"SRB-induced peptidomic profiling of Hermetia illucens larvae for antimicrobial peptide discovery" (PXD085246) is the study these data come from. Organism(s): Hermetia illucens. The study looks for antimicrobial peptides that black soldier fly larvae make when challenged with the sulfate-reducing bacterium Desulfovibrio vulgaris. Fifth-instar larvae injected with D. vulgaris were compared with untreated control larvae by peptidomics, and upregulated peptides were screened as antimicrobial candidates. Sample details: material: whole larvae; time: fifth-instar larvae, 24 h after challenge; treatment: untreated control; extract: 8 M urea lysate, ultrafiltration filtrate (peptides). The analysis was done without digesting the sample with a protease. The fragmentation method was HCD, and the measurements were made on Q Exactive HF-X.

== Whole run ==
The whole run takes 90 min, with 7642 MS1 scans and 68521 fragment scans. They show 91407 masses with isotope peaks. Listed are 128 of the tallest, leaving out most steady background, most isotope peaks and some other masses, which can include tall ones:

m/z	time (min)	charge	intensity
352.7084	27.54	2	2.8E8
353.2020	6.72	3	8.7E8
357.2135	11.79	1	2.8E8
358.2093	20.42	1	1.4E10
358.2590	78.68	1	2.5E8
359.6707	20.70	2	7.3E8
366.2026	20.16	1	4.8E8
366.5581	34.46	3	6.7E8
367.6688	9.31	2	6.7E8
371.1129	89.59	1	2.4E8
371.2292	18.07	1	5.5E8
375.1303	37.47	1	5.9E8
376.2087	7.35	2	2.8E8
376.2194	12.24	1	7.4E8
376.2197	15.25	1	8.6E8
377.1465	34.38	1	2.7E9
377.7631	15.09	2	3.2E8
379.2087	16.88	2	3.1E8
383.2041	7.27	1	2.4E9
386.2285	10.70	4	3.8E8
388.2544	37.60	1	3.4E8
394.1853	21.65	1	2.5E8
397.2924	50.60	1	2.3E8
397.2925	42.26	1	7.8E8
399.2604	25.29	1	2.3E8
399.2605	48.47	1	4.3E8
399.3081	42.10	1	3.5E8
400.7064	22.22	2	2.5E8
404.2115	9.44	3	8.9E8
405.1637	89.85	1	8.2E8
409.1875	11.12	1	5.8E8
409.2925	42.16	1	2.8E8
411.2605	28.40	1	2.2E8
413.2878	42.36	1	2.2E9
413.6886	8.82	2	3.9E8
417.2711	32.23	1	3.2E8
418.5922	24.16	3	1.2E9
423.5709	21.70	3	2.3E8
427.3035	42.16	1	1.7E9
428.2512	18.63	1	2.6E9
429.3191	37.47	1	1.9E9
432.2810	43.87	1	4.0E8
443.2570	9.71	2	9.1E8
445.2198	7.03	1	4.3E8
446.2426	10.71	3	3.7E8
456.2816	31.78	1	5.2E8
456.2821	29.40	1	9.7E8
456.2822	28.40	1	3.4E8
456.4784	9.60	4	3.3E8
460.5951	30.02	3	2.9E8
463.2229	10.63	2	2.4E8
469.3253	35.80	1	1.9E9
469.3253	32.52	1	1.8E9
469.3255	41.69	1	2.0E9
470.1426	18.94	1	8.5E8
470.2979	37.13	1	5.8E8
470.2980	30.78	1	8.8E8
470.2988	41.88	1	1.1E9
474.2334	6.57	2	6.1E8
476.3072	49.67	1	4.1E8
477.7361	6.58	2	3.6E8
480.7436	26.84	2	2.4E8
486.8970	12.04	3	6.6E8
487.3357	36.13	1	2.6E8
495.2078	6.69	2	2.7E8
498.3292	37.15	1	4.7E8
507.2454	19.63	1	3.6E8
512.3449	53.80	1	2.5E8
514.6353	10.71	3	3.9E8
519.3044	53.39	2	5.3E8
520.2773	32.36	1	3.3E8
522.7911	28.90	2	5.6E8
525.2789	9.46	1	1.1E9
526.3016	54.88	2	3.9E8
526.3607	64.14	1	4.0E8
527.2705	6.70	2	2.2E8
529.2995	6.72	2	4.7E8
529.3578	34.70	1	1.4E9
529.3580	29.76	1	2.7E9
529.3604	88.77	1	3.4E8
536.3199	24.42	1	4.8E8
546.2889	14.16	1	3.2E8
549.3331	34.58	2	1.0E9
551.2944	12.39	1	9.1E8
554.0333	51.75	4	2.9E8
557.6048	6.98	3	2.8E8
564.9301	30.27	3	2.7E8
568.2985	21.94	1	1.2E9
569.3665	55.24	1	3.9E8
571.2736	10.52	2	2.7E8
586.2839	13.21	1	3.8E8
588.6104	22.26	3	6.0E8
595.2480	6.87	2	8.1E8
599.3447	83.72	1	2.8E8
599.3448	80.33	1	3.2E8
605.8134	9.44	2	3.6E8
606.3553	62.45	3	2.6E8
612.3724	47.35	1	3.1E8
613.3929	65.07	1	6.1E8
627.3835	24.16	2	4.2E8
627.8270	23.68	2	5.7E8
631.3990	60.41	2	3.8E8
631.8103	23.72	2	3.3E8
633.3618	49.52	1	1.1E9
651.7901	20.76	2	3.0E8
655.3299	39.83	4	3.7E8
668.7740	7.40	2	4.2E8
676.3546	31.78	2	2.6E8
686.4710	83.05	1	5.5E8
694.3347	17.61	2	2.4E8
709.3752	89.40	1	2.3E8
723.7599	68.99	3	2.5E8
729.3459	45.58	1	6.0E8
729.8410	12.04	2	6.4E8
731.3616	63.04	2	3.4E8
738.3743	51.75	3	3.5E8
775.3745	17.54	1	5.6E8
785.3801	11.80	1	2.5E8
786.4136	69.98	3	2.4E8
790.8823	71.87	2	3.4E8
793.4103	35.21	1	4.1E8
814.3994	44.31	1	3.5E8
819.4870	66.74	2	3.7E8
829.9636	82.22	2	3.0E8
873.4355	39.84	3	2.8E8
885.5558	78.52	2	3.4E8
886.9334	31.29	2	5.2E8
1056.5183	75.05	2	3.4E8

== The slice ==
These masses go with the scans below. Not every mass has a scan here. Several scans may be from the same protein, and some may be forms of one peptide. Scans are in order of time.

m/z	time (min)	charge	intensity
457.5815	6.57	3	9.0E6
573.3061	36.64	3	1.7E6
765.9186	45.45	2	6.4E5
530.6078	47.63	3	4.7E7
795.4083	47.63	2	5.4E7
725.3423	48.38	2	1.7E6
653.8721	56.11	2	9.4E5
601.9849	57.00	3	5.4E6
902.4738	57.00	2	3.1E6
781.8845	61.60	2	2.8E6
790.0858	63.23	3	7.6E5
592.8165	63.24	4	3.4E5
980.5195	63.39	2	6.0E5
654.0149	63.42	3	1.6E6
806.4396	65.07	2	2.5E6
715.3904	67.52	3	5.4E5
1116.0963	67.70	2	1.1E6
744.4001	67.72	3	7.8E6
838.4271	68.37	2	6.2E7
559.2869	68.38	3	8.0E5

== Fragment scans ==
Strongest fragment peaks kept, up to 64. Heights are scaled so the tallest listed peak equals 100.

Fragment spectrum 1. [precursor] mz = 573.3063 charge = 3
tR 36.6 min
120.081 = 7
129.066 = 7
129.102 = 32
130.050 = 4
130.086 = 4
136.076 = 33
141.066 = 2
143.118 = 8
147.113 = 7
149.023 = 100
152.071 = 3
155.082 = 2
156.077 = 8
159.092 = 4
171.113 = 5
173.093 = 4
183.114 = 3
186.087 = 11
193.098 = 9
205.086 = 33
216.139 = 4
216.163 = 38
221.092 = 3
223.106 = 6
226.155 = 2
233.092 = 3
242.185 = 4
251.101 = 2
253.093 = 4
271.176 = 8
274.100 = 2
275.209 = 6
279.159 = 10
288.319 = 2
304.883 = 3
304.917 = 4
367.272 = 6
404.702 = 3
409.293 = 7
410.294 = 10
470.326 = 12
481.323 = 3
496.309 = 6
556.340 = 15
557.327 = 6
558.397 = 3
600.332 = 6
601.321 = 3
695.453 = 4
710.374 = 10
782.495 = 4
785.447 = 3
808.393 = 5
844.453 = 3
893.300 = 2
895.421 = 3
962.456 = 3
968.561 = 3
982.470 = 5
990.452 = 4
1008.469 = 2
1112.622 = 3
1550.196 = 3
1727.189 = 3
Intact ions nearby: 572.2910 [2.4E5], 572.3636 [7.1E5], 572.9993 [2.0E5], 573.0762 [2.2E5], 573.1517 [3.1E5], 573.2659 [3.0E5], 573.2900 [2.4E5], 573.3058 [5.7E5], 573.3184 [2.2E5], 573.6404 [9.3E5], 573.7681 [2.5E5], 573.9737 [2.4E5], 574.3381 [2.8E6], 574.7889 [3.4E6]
Hits:
1. GAGLGYSSGWSHGLIKK (99%)
Source protein: Uncharacterized protein (HERILL_LOCUS8684, A0A7R8URU7)
Explained peaks:
* 147.11 = y1
* 275.21 = y2
* 558.40 = y5
* 695.45 = y6
* 782.50 = y7
* 968.56 = y8
* 1112.62 = y10
* 600.33 = y11²⁺
* 710.37 = y13²⁺
* 129.07 = b2
* 186.09 = b3
* 129.10 = y1-H2O
* 130.09 = y1-NH3
* 136.08 = immonium Y
* 159.09 = immonium W

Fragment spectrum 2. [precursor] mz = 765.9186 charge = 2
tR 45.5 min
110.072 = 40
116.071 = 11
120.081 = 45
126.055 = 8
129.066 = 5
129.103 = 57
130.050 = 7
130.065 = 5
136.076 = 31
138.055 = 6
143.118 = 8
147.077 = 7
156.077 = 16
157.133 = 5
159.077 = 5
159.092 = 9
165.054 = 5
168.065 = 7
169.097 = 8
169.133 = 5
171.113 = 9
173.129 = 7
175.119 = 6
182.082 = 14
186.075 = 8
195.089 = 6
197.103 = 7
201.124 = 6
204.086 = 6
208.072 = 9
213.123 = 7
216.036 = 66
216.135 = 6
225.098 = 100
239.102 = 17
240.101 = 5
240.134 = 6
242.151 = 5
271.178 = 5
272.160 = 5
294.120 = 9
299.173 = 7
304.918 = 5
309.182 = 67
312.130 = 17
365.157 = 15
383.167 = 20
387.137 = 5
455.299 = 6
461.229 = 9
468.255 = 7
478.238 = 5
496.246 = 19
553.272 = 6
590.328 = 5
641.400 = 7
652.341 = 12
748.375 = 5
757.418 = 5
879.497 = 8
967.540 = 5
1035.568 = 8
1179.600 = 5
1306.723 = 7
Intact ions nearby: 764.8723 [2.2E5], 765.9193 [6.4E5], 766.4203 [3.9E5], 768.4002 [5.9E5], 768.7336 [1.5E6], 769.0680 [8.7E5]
Hits:
1. SHSAIGVKTLGAGLGY (99%)
Source protein: Uncharacterized protein (HERILL_LOCUS8684, A0A7R8URU7)
Explained peaks:
* 182.08 = y1
* 239.10 = y2
* 879.50 = y9
* 1035.57 = y11
* 1306.72 = y14
* 225.10 = b2
* 312.13 = b3
* 383.17 = b4
* 496.25 = b5
* 553.27 = b6
* 652.34 = b7
* 590.33 = b13²⁺
* 294.12 = b3-H2O
* 365.16 = b4-H2O
* 478.24 = b5-H2O
* 197.10 = a2
* 468.26 = a5
* 129.07 = int. GA
* 143.12 = int. IG-CO
* 159.08 = int. SA
* 171.11 = int. IG
* 242.15 = int. AIG
* 272.16 = int. SAI
* 299.17 = int. LGAG
* 110.07 = immonium H
* 136.08 = immonium Y

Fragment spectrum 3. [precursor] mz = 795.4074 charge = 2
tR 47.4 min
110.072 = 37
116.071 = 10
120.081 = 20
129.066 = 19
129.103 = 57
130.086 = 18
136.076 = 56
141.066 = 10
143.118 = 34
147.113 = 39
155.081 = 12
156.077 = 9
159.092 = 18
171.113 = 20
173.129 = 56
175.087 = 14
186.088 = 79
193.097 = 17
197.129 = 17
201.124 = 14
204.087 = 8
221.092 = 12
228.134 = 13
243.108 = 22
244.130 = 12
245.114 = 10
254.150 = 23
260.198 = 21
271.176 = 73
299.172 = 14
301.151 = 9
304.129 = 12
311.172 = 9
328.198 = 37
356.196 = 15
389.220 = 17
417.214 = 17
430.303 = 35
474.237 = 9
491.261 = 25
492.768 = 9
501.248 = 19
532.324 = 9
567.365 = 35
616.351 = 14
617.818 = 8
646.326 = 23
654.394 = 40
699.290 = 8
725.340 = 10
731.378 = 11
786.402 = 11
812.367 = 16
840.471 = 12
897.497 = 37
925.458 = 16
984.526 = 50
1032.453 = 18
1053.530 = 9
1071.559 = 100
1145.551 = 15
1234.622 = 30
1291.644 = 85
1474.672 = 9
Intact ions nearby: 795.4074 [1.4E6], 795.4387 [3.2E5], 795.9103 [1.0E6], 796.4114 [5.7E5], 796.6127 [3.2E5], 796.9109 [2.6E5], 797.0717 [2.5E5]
Against scan 1, this peptide measures about 128.10 Da lighter. The peaks in common include that scan's b2, b3 and y1. Shifted by that mass: that scan's y5 to 430.30 (y4 here), y6 to 567.37 (y5 here), y7 to 654.39 (y6 here), y8 to 840.47 (y7 here), y10 to 984.53 (y9 here).
Hits:
1. GAGLGYSSGWSHGLIK (99%)
Source protein: Uncharacterized protein (HERILL_LOCUS8684, A0A7R8URU7)
Explained peaks:
* 147.11 = y1
* 260.20 = y2
* 430.30 = y4
* 567.37 = y5
* 654.39 = y6
* 840.47 = y7
* 897.50 = y8
* 984.53 = y9
* 492.77 = y9²⁺
* 1071.56 = y10
* 1234.62 = y11
* 617.82 = y11²⁺
* 1291.64 = y12
* 646.33 = y12²⁺
* 731.38 = y14²⁺
* 129.07 = b2
* 186.09 = b3
* 299.17 = b4
* 356.20 = b5
* 129.10 = y1-H2O
* 130.09 = y1-NH3
* 501.25 = b6-H2O
* 271.18 = a4
* 328.20 = a5
* 786.40 = precursor-H2O²⁺
* 143.12 = int. GL-CO
* 171.11 = int. GL
* 193.10 = int. GY-CO
* 221.09 = int. GY
* 228.13 = int. GLG
* 110.07 = immonium H
* 136.08 = immonium Y
* 159.09 = immonium W

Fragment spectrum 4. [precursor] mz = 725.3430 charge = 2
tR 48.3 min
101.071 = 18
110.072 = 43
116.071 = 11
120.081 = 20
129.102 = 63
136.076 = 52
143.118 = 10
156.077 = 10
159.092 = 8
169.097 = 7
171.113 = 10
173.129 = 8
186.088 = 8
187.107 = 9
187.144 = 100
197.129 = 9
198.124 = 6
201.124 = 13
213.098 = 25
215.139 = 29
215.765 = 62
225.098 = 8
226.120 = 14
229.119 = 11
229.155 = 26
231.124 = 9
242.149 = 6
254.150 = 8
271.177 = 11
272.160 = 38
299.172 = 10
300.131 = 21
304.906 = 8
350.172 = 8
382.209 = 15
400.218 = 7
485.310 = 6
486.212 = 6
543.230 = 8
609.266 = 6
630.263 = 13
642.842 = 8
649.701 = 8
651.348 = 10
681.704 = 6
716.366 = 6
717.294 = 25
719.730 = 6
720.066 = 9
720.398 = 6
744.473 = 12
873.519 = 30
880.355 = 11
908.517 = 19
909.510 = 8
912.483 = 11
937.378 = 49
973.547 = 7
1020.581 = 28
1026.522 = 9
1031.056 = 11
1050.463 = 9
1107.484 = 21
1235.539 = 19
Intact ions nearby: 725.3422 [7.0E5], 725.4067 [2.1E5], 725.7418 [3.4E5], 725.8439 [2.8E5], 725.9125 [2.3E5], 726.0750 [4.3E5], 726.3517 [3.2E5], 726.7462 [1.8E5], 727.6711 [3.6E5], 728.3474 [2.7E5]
Hits:
1. TLGAGLGYSSGWSHG (99%)
Source protein: Uncharacterized protein (HERILL_LOCUS8684, A0A7R8URU7)
Explained peaks:
* 213.10 = y2
* 300.13 = y3
* 486.21 = y4
* 543.23 = y5
* 630.26 = y6
* 717.29 = y7
* 880.36 = y8
* 937.38 = y9
* 1050.46 = y10
* 1107.48 = y11
* 1235.54 = y13
* 215.14 = b2
* 272.16 = b3
* 400.22 = b5
* 609.27 = y13-H2O²⁺
* 197.13 = b2-H2O
* 254.15 = b3-H2O
* 382.21 = b5-H2O
* 187.14 = a2
* 143.12 = int. LG-CO
* 171.11 = int. LG
* 186.09 = int. GAG
* 225.10 = int. SH
* 242.15 = int. LGA
* 299.17 = int. LGAG
* 110.07 = immonium H
* 136.08 = immonium Y
* 159.09 = immonium W

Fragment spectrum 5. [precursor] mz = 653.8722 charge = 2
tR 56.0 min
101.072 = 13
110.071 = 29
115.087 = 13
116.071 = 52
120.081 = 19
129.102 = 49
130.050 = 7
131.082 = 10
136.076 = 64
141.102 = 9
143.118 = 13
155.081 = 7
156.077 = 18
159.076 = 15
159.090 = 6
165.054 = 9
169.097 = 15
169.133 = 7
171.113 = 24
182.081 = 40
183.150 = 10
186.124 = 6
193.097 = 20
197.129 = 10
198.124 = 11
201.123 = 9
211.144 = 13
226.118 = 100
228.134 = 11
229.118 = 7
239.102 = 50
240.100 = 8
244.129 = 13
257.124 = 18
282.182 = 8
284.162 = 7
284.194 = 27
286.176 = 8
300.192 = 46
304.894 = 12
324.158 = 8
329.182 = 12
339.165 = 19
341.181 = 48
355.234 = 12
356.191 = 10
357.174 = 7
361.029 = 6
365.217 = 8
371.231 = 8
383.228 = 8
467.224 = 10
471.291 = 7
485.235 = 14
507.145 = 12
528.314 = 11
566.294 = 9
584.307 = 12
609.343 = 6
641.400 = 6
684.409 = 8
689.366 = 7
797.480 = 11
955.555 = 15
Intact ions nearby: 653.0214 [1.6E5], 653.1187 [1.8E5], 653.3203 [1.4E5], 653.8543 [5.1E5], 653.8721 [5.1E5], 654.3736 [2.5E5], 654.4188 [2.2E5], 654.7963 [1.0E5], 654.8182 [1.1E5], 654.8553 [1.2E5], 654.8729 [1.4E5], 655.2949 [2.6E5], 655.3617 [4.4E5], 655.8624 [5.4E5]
Relative to scan 2, this peptide measures about 224.09 Da lighter. Shared peaks include that scan's y1 and y2. Moved by the same mass: that scan's b4 to 159.08 (b2 here), b6 to 329.18 (b4 here).
Hits:
1. SAIGVKTLGAGLGY (75%)
Source protein: Uncharacterized protein (HERILL_LOCUS8684, A0A7R8URU7), if the peptide is right
Explained peaks:
* 182.08 = y1
* 239.10 = y2
* 159.08 = b2
* 329.18 = b4
* 955.56 = b11
* 131.08 = a2
* 136.08 = immonium Y

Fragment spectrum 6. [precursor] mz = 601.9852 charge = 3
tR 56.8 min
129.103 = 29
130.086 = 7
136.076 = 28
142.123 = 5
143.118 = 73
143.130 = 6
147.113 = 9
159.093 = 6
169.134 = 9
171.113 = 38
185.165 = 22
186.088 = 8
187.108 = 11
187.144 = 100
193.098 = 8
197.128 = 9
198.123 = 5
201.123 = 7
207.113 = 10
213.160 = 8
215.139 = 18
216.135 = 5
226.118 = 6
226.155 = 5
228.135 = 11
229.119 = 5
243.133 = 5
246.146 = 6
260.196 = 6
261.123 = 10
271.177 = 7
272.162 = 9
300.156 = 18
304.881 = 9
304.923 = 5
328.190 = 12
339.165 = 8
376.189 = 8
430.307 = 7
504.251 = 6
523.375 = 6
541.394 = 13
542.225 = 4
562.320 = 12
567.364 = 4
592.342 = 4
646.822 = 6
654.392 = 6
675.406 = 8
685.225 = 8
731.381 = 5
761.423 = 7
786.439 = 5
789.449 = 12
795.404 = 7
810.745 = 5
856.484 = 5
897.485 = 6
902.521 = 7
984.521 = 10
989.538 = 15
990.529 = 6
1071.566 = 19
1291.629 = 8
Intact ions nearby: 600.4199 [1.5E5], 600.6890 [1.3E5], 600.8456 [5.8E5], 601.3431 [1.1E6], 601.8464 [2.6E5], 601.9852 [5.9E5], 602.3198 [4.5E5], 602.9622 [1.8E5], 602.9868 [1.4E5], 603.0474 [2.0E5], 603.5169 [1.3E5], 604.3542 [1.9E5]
Against scan 3, this peptide measures about 214.13 Da heavier. The peaks in common include that scan's y4, y5, y6, y8, y9, y10, y12 and y14²⁺.
Hits:
1. TLGAGLGYSSGWSHGLIK (99%)
Source protein: Uncharacterized protein (HERILL_LOCUS8684, A0A7R8URU7)
Explained peaks:
* 147.11 = y1
* 260.20 = y2
* 187.14 = y3²⁺
* 430.31 = y4
* 567.36 = y5
* 654.39 = y6
* 897.49 = y8
* 984.52 = y9
* 1071.57 = y10
* 1291.63 = y12
* 731.38 = y14²⁺
* 795.40 = y16²⁺
* 215.14 = b2
* 272.16 = b3
* 129.10 = y1-H2O
* 130.09 = y1-NH3
* 197.13 = b2-H2O
* 186.09 = int. GAG
* 228.14 = int. GLG
* 136.08 = immonium Y
* 159.09 = immonium W

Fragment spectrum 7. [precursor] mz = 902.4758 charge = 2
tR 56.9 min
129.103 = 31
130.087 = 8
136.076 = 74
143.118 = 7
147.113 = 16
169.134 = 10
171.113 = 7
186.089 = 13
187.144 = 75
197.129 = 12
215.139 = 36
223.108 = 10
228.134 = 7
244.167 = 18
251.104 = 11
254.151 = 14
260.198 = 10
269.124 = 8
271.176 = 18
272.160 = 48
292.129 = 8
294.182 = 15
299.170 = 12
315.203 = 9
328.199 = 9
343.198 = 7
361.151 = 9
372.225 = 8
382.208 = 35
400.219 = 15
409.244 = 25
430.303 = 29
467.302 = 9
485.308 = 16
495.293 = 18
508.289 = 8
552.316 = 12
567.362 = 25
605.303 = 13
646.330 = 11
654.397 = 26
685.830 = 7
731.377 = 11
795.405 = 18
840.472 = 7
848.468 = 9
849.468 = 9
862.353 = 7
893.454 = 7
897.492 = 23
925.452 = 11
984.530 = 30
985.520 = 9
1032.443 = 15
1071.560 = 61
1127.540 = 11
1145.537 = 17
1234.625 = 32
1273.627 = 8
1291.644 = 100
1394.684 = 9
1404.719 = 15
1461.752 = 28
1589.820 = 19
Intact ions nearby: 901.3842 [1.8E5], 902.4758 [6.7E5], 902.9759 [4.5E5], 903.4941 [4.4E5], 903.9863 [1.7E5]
The same neutral mass as scan 6, at another charge and at about the same time. The peaks in common include that scan's y5, y6, y8, y9, y10, y12, y14²⁺ and y16²⁺.
Hits:
1. TLGAGLGYSSGWSHGLIK (99%)
Source protein: Uncharacterized protein (HERILL_LOCUS8684, A0A7R8URU7)
Explained peaks:
* 147.11 = y1
* 260.20 = y2
* 430.30 = y4
* 567.36 = y5
* 654.40 = y6
* 840.47 = y7
* 897.49 = y8
* 984.53 = y9
* 1071.56 = y10
* 1234.63 = y11
* 1291.64 = y12
* 646.33 = y12²⁺
* 1404.72 = y13
* 1461.75 = y14
* 731.38 = y14²⁺
* 1589.82 = y16
* 795.41 = y16²⁺
* 215.14 = b2
* 272.16 = b3
* 343.20 = b4
* 400.22 = b5
* 129.10 = y1-H2O
* 130.09 = y1-NH3
* 1273.63 = y12-H2O
* 197.13 = b2-H2O
* 254.15 = b3-H2O
* 382.21 = b5-H2O
* 495.29 = b6-H2O
* 552.32 = b7-H2O
* 187.14 = a2
* 244.17 = a3
* 315.20 = a4
* 372.23 = a5
* 143.12 = int. LG-CO
* 171.11 = int. LG
* 186.09 = int. GAG
* 223.11 = int. YS-CO
* 228.13 = int. GLG
* 251.10 = int. YS
* 299.17 = int. LGAG
* 136.08 = immonium Y

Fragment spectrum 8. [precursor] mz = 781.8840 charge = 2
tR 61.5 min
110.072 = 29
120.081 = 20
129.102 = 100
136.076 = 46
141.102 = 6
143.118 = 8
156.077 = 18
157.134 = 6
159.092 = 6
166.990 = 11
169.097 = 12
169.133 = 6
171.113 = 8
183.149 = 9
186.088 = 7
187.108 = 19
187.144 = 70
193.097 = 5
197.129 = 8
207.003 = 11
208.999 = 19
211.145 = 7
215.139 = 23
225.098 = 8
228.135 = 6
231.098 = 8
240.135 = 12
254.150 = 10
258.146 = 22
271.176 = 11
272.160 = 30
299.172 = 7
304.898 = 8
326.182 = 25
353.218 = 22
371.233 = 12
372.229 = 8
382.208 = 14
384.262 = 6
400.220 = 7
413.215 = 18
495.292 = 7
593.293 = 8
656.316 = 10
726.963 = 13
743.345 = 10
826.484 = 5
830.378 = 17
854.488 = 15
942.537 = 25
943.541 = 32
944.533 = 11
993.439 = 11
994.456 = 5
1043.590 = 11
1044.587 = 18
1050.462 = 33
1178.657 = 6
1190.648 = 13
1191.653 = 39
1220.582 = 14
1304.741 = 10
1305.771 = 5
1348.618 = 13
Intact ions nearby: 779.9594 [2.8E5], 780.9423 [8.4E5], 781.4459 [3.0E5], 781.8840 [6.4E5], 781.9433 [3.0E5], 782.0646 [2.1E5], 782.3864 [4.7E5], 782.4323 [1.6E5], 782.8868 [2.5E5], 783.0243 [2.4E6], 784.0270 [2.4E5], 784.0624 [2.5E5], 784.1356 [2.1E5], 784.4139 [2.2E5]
Against scan 4, this peptide measures about 113.08 Da heavier. The peaks in common include scan 4's b2, b3 and b5. Shifted by that mass: that scan's y2 to 326.18 (y3 here), y3 to 413.22 (y4 here), y5 to 656.32 (y6 here), y6 to 743.35 (y7 here), y7 to 830.38 (y8 here).
Hits:
1. TLGAGLGYSSGWSHGL (99%)
Source protein: Uncharacterized protein (HERILL_LOCUS8684, A0A7R8URU7)
Explained peaks:
* 326.18 = y3
* 413.22 = y4
* 656.32 = y6
* 743.35 = y7
* 830.38 = y8
* 993.44 = y9
* 1050.46 = y10
* 1220.58 = y12
* 1348.62 = y14
* 215.14 = b2
* 272.16 = b3
* 400.22 = b5
* 171.11 = y2-H2O
* 197.13 = b2-H2O
* 254.15 = b3-H2O
* 382.21 = b5-H2O
* 495.29 = b6-H2O
* 187.14 = a2
* 186.09 = int. GAG
* 228.14 = int. GLG
* 299.17 = int. LGAG
* 110.07 = immonium H
* 136.08 = immonium Y
* 159.09 = immonium W

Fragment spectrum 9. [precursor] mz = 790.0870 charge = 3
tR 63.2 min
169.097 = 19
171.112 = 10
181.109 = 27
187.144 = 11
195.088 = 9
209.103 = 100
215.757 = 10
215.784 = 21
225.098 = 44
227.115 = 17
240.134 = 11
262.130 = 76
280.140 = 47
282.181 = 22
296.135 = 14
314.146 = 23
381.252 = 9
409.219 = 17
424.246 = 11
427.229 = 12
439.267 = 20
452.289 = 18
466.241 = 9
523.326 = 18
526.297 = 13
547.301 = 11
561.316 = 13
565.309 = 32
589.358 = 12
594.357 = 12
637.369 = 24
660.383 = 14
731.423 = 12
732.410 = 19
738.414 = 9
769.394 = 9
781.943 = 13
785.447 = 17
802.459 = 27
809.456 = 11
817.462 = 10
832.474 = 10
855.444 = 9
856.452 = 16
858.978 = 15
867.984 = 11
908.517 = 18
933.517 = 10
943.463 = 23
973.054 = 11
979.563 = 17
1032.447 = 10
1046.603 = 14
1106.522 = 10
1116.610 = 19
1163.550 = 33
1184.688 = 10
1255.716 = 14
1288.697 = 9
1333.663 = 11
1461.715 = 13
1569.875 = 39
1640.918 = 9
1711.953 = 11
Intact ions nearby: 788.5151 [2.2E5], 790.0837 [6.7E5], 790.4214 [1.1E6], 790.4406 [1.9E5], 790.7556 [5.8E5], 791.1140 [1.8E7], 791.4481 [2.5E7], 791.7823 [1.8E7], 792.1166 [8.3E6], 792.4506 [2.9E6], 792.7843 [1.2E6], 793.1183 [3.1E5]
Hits:
1. HSAIGVKTLGAGLGYSSGWSHGLI (99%)
Source protein: Uncharacterized protein (HERILL_LOCUS8684, A0A7R8URU7)
Explained peaks:
* 439.27 = y4
* 526.30 = y5
* 769.39 = y7
* 943.46 = y9
* 1106.52 = y10
* 1163.55 = y11
* 1333.66 = y13
* 1461.72 = y15
* 225.10 = b2
* 296.14 = b3
* 409.22 = b4
* 466.24 = b5
* 565.31 = b6
* 547.30 = b6-H2O

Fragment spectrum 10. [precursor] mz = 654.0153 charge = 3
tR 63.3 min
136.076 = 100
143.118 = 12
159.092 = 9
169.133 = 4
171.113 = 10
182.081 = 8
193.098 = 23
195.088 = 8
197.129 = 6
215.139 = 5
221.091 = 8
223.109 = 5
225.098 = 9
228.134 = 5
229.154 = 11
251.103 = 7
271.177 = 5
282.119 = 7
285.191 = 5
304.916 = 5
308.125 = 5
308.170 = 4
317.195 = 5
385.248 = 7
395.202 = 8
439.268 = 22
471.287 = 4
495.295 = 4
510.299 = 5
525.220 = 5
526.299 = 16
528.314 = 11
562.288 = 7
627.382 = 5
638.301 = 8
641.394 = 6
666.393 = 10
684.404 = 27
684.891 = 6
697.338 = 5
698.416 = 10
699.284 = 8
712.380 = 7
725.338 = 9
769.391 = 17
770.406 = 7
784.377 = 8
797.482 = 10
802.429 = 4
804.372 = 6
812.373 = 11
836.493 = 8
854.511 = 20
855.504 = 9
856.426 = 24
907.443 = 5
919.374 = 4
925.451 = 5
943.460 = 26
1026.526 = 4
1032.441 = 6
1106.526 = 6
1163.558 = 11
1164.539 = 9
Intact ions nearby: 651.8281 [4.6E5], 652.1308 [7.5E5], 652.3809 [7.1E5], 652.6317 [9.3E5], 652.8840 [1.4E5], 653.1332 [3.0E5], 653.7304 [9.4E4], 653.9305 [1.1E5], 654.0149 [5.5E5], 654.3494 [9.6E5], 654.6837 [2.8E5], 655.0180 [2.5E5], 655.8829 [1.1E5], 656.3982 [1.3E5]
Against scan 9, the neutral mass is about 408.22 Da lighter. The peaks in common include that scan's y4, y5, y7, y9, y10 and y11.
Hits:
1. GVKTLGAGLGYSSGWSHGLI (99%)
Source protein: Uncharacterized protein (HERILL_LOCUS8684, A0A7R8URU7)
Explained peaks:
* 439.27 = y4
* 526.30 = y5
* 712.38 = y6
* 769.39 = y7
* 856.43 = y8
* 943.46 = y9
* 1106.53 = y10
* 1163.56 = y11
* 285.19 = b3
* 627.38 = b7
* 684.40 = b8
* 797.48 = b9
* 854.51 = b10
* 925.45 = y9-H2O
* 666.39 = b8-H2O
* 836.49 = b10-H2O
* 143.12 = int. LG-CO
* 171.11 = int. LG
* 193.10 = int. GY-CO
* 195.09 = int. HG
* 197.13 = int. TL-H2O
* 215.14 = int. TL
* 221.09 = int. GY
* 223.11 = int. YS-CO
* 225.10 = int. SH
* 228.13 = int. GLG
* 251.10 = int. YS
* 282.12 = int. SHG
* 308.13 = int. GYS
* 308.17 = int. HGL
* 395.20 = int. SHGL
* 136.08 = immonium Y
* 159.09 = immonium W

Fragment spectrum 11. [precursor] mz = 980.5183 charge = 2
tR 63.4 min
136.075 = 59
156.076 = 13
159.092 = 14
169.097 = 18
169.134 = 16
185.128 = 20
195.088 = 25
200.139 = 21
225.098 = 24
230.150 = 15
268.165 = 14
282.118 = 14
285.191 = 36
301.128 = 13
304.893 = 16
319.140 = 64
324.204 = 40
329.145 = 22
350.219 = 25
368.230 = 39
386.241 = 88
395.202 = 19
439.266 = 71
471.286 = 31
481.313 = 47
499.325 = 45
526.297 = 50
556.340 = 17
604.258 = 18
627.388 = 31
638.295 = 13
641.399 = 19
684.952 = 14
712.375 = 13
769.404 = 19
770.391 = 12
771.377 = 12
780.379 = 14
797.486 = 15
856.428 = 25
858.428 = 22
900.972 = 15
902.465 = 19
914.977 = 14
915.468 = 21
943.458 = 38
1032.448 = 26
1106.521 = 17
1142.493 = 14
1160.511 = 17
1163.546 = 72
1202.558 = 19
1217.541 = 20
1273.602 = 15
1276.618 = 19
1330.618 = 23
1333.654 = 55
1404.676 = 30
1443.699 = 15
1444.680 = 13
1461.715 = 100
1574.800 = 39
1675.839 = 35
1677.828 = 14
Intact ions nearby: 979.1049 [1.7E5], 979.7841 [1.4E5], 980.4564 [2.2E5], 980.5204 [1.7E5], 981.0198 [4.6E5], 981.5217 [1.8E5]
Same neutral mass as scan 10, in a different charge state and at about the same time. The peaks in common include scan 10's y4, y5, y6, y7, y8, y9, y10 and y11.
Hits:
1. GVKTLGAGLGYSSGWSHGLI (99%)
Source protein: Uncharacterized protein (HERILL_LOCUS8684, A0A7R8URU7)
Explained peaks:
* 439.27 = y4
* 526.30 = y5
* 712.38 = y6
* 769.40 = y7
* 856.43 = y8
* 943.46 = y9
* 1106.52 = y10
* 1163.55 = y11
* 1276.62 = y12
* 1333.65 = y13
* 1404.68 = y14
* 1461.72 = y15
* 1574.80 = y16
* 1675.84 = y17
* 902.47 = y18²⁺
* 285.19 = b3
* 386.24 = b4
* 499.33 = b5
* 556.34 = b6
* 627.39 = b7
* 797.49 = b9
* 858.43 = b18²⁺
* 914.98 = b19²⁺
* 1443.70 = y15-H2O
* 268.17 = b3-NH3
* 368.23 = b4-H2O
* 481.31 = b5-H2O
* 195.09 = int. HG
* 225.10 = int. SH
* 230.15 = int. KT
* 282.12 = int. SHG
* 395.20 = int. SHGL
* 136.08 = immonium Y
* 159.09 = immonium W

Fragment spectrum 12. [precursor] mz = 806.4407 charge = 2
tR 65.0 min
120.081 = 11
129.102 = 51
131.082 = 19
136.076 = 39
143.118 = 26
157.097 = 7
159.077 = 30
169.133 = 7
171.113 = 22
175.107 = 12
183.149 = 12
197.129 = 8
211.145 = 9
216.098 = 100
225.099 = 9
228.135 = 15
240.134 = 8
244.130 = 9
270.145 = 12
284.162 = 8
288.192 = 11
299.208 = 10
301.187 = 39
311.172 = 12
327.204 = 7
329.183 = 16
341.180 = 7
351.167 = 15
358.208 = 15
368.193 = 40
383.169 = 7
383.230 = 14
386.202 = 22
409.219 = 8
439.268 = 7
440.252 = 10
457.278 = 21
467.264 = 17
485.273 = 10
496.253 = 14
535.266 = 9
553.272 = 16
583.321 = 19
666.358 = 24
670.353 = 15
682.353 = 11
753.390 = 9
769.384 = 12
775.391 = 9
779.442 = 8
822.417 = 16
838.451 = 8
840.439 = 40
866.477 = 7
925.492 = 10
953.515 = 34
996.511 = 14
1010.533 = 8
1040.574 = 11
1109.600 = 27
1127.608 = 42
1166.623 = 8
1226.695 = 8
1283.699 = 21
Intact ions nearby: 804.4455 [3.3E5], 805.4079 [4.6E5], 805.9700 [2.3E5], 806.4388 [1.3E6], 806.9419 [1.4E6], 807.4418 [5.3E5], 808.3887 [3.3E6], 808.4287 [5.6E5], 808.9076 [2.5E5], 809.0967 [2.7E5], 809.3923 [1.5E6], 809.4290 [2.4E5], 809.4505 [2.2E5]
Hits:
1. SAGLGVSSLGLSHSAIGV (99%)
Source protein: Uncharacterized protein (HERILL_LOCUS8684, A0A7R8URU7)
Explained peaks:
* 175.11 = y2
* 288.19 = y3
* 583.32 = y6
* 670.35 = y7
* 1040.57 = y11
* 1127.61 = y12
* 1283.70 = y14
* 159.08 = b2
* 216.10 = b3
* 329.18 = b4
* 386.20 = b5
* 485.27 = b6
* 1166.62 = b13
* 157.10 = y2-H2O
* 1109.60 = y12-H2O
* 311.17 = b4-H2O
* 368.19 = b5-H2O
* 467.26 = b6-H2O
* 131.08 = a2
* 301.19 = a4
* 358.21 = a5
* 457.28 = a6
* 228.14 = int. GLG
* 244.13 = int. GVS
* 327.20 = int. GLGV
* 383.17 = int. SHSA
* 409.22 = int. HSAI

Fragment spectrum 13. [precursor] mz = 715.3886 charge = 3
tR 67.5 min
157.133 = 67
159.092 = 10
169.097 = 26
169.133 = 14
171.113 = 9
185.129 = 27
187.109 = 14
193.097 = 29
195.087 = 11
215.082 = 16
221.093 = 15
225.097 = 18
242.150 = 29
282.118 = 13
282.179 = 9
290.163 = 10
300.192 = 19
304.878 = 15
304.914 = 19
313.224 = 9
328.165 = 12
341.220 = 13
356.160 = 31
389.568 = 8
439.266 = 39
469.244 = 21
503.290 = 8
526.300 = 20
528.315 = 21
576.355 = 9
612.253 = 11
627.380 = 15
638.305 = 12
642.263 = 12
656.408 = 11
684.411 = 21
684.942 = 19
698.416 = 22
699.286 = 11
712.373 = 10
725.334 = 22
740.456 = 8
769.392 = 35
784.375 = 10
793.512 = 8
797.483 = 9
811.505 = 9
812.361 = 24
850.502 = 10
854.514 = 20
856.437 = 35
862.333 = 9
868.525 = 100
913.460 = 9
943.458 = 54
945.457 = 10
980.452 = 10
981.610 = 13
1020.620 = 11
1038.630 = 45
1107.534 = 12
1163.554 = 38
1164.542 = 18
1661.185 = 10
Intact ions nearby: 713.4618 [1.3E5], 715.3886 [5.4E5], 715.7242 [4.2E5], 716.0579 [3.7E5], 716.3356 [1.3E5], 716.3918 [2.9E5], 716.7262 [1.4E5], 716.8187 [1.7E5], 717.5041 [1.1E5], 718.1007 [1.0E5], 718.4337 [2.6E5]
Relative to scan 10, the neutral mass is about 184.12 Da heavier. The peaks in common include scan 10's y4, y5, y6, y7, y8, y9 and y11. Shifted by that mass: scan 10's b7 to 811.51 (b9 here), b8 to 868.53 (b10 here), b9 to 981.61 (b11 here), b10 to 1038.63 (b12 here).
Hits:
1. AIGVKTLGAGLGYSSGWSHGLI (98%)
Source protein: Uncharacterized protein (HERILL_LOCUS8684, A0A7R8URU7)
Explained peaks:
* 439.27 = y4
* 526.30 = y5
* 712.37 = y6
* 769.39 = y7
* 856.44 = y8
* 943.46 = y9
* 1163.55 = y11
* 185.13 = b2
* 242.15 = b3
* 341.22 = b4
* 740.46 = b8
* 811.51 = b9
* 868.53 = b10
* 981.61 = b11
* 1038.63 = b12
* 850.50 = b10-H2O
* 1020.62 = b12-H2O
* 913.46 = b19-NH3²⁺
* 157.13 = a2
* 313.22 = a4
* 171.11 = int. IG
* 193.10 = int. GY-CO
* 195.09 = int. HG
* 221.09 = int. GY
* 225.10 = int. SH
* 282.12 = int. SHG
* 159.09 = immonium W

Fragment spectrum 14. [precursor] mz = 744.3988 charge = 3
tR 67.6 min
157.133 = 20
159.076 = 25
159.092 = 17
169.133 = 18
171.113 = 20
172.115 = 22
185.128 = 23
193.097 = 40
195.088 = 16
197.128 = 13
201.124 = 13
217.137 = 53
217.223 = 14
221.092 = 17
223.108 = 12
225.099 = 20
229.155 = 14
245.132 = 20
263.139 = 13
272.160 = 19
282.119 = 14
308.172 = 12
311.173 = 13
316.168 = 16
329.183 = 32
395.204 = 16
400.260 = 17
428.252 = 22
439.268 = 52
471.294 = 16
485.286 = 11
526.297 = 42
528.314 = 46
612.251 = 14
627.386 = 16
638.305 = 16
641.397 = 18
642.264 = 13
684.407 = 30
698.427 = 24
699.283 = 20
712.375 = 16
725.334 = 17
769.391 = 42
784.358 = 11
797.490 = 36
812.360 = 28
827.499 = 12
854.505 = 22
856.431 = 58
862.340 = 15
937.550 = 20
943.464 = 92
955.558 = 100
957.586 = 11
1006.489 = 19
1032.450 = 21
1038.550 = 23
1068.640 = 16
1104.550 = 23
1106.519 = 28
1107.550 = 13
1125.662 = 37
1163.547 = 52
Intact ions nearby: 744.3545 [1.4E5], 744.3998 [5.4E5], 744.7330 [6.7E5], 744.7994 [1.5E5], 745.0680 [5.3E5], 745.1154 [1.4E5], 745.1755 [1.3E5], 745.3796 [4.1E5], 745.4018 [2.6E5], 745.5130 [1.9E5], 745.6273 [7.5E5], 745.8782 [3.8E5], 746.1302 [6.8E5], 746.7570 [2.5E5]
Relative to scan 13, this peptide measures about 87.03 Da heavier. Shared peaks include that scan's y4, y5, y6, y7, y8, y9 and y11. Moved by the same mass: scan 13's b2 to 272.16 (b3 here), b3 to 329.18 (b4 here), b4 to 428.25 (b5 here), b8 to 827.50 (b9 here), b10 to 955.56 (b11 here).
Hits:
1. SAIGVKTLGAGLGYSSGWSHGLI (99%)
Source protein: Uncharacterized protein (HERILL_LOCUS8684, A0A7R8URU7)
Explained peaks:
* 439.27 = y4
* 526.30 = y5
* 712.38 = y6
* 769.39 = y7
* 856.43 = y8
* 943.46 = y9
* 1106.52 = y10
* 1163.55 = y11
* 159.08 = b2
* 272.16 = b3
* 329.18 = b4
* 428.25 = b5
* 827.50 = b9
* 955.56 = b11
* 1068.64 = b12
* 1125.66 = b13
* 311.17 = b4-H2O
* 937.55 = b11-H2O
* 157.13 = int. AI-CO
* 171.11 = int. IG
* 185.13 = int. AI
* 193.10 = int. GY-CO
* 195.09 = int. HG
* 221.09 = int. GY
* 225.10 = int. SH
* 282.12 = int. SHG
* 308.17 = int. HGL
* 395.20 = int. SHGL
* 159.09 = immonium W

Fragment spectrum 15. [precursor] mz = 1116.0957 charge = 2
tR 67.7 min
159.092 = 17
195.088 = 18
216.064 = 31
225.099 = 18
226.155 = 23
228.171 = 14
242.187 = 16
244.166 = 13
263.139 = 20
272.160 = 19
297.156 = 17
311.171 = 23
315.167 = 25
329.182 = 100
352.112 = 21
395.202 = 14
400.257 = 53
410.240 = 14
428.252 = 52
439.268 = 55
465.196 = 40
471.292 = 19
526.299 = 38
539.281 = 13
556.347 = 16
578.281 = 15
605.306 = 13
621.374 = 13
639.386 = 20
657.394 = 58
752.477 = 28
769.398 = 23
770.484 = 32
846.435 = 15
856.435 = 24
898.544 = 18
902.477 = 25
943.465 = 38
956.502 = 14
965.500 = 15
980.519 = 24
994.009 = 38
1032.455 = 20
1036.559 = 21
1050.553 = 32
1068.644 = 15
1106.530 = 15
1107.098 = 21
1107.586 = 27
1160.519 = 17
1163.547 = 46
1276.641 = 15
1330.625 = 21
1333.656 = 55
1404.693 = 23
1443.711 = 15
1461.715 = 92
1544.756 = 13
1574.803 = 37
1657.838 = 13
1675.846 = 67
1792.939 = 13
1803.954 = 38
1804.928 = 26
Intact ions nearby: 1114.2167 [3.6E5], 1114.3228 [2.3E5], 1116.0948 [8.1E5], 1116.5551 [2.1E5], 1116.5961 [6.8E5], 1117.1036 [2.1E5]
The same neutral mass as scan 14, in a different charge state and at about the same time. The peaks in common include scan 14's b12, y4, y5, y7, y8, y9, y10 and y11.
Hits:
1. SAIGVKTLGAGLGYSSGWSHGLI (99%)
Source protein: Uncharacterized protein (HERILL_LOCUS8684, A0A7R8URU7)
Explained peaks:
* 439.27 = y4
* 526.30 = y5
* 769.40 = y7
* 856.44 = y8
* 943.47 = y9
* 1106.53 = y10
* 1163.55 = y11
* 1276.64 = y12
* 1333.66 = y13
* 1404.69 = y14
* 1461.72 = y15
* 1574.80 = y16
* 1675.85 = y17
* 1803.95 = y18
* 902.48 = y18²⁺
* 980.52 = y20²⁺
* 272.16 = b3
* 329.18 = b4
* 428.25 = b5
* 556.35 = b6
* 657.39 = b7
* 770.48 = b8
* 898.54 = b10
* 1068.64 = b12
* 1792.94 = b19
* 965.50 = b20²⁺
* 994.01 = b21²⁺
* 1050.55 = b22²⁺
* 1443.71 = y15-H2O
* 1657.84 = y17-H2O
* 311.17 = b4-H2O
* 410.24 = b5-H2O
* 639.39 = b7-H2O
* 752.48 = b8-H2O
* 956.50 = b20-H2O²⁺
* 244.17 = a3
* 400.26 = a5
* 1107.10 = precursor-H2O²⁺
* 1107.59 = precursor-NH3²⁺
* 195.09 = int. HG
* 225.10 = int. SH
* 228.17 = int. VK
* 395.20 = int. SHGL
* 159.09 = immonium W

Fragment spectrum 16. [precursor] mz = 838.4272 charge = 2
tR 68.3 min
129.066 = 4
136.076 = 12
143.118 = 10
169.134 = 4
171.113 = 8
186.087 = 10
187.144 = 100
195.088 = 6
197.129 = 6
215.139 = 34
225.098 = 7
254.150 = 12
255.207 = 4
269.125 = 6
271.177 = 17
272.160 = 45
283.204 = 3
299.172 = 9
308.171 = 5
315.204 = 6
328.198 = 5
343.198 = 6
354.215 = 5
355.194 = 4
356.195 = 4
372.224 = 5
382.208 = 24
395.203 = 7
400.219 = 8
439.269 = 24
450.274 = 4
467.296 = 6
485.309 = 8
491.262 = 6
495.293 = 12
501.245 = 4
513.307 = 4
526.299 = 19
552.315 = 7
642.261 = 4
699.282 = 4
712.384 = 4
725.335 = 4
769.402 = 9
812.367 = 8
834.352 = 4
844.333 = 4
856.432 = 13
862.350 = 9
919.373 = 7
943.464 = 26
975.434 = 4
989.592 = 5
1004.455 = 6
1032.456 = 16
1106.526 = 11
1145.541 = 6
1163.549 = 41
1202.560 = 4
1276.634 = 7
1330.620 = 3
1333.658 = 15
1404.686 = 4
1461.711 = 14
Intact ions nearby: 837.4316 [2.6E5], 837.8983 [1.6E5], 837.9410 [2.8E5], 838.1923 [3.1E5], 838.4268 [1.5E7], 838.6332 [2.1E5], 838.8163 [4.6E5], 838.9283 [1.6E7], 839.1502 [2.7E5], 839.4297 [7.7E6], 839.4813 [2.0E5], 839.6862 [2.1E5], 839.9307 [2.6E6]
Against scan 8, this peptide measures about 113.09 Da heavier. The peaks in common include that scan's b2, b3 and b5. Shifted by that mass: that scan's y3 to 439.27 (y4 here), y4 to 526.30 (y5 here), y6 to 769.40 (y7 here), y7 to 856.43 (y8 here), y8 to 943.46 (y9 here).
Hits:
1. TLGAGLGYSSGWSHGLI (99%)
Source protein: Uncharacterized protein (HERILL_LOCUS8684, A0A7R8URU7)
Explained peaks:
* 439.27 = y4
* 526.30 = y5
* 712.38 = y6
* 769.40 = y7
* 856.43 = y8
* 943.46 = y9
* 1106.53 = y10
* 1163.55 = y11
* 1276.63 = y12
* 1333.66 = y13
* 1404.69 = y14
* 1461.71 = y15
* 215.14 = b2
* 272.16 = b3
* 343.20 = b4
* 400.22 = b5
* 513.31 = b6
* 1145.54 = y11-H2O
* 197.13 = b2-H2O
* 254.15 = b3-H2O
* 382.21 = b5-H2O
* 495.29 = b6-H2O
* 552.32 = b7-H2O
* 187.14 = a2
* 315.20 = a4
* 372.22 = a5
* 485.31 = a6
* 129.07 = int. GA
* 143.12 = int. LG-CO
* 171.11 = int. LG
* 186.09 = int. GAG
* 195.09 = int. HG
* 225.10 = int. SH
* 299.17 = int. LGAG
* 308.17 = int. HGL
* 395.20 = int. SHGL
* 136.08 = immonium Y

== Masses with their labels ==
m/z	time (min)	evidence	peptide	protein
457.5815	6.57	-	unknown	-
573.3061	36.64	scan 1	GAGLGYSSGWSHGLIKK	Uncharacterized protein (A0A7R8URU7)
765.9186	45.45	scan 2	SHSAIGVKTLGAGLGY	Uncharacterized protein (A0A7R8URU7)
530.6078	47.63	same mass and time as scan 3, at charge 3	GAGLGYSSGWSHGLIK	Uncharacterized protein (A0A7R8URU7)
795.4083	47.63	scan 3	GAGLGYSSGWSHGLIK	Uncharacterized protein (A0A7R8URU7)
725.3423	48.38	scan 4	TLGAGLGYSSGWSHG	Uncharacterized protein (A0A7R8URU7)
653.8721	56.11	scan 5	SAIGVKTLGAGLGY (uncertain)	Uncharacterized protein (A0A7R8URU7), if the peptide is right
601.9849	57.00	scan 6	TLGAGLGYSSGWSHGLIK	Uncharacterized protein (A0A7R8URU7)
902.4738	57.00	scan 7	TLGAGLGYSSGWSHGLIK	Uncharacterized protein (A0A7R8URU7)
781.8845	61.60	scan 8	TLGAGLGYSSGWSHGL	Uncharacterized protein (A0A7R8URU7)
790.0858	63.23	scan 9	HSAIGVKTLGAGLGYSSGWSHGLI	Uncharacterized protein (A0A7R8URU7)
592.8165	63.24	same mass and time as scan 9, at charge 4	HSAIGVKTLGAGLGYSSGWSHGLI	Uncharacterized protein (A0A7R8URU7)
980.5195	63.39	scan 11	GVKTLGAGLGYSSGWSHGLI	Uncharacterized protein (A0A7R8URU7)
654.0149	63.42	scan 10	GVKTLGAGLGYSSGWSHGLI	Uncharacterized protein (A0A7R8URU7)
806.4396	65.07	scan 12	SAGLGVSSLGLSHSAIGV	Uncharacterized protein (A0A7R8URU7)
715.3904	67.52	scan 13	AIGVKTLGAGLGYSSGWSHGLI	Uncharacterized protein (A0A7R8URU7)
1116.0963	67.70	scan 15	SAIGVKTLGAGLGYSSGWSHGLI	Uncharacterized protein (A0A7R8URU7)
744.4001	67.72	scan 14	SAIGVKTLGAGLGYSSGWSHGLI	Uncharacterized protein (A0A7R8URU7)
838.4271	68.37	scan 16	TLGAGLGYSSGWSHGLI	Uncharacterized protein (A0A7R8URU7)
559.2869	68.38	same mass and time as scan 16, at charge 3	TLGAGLGYSSGWSHGLI	Uncharacterized protein (A0A7R8URU7)

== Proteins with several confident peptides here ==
- Scans 1, 2, 3, 4, 6, 7, 8, 9, 10, 11, 12, 13, 14, 15 and 16: 12 peptides of Uncharacterized protein (HERILL_LOCUS8684, A0A7R8URU7). These scans cover residues 539-576 of its 577 residues. Scan 5 may belong here too.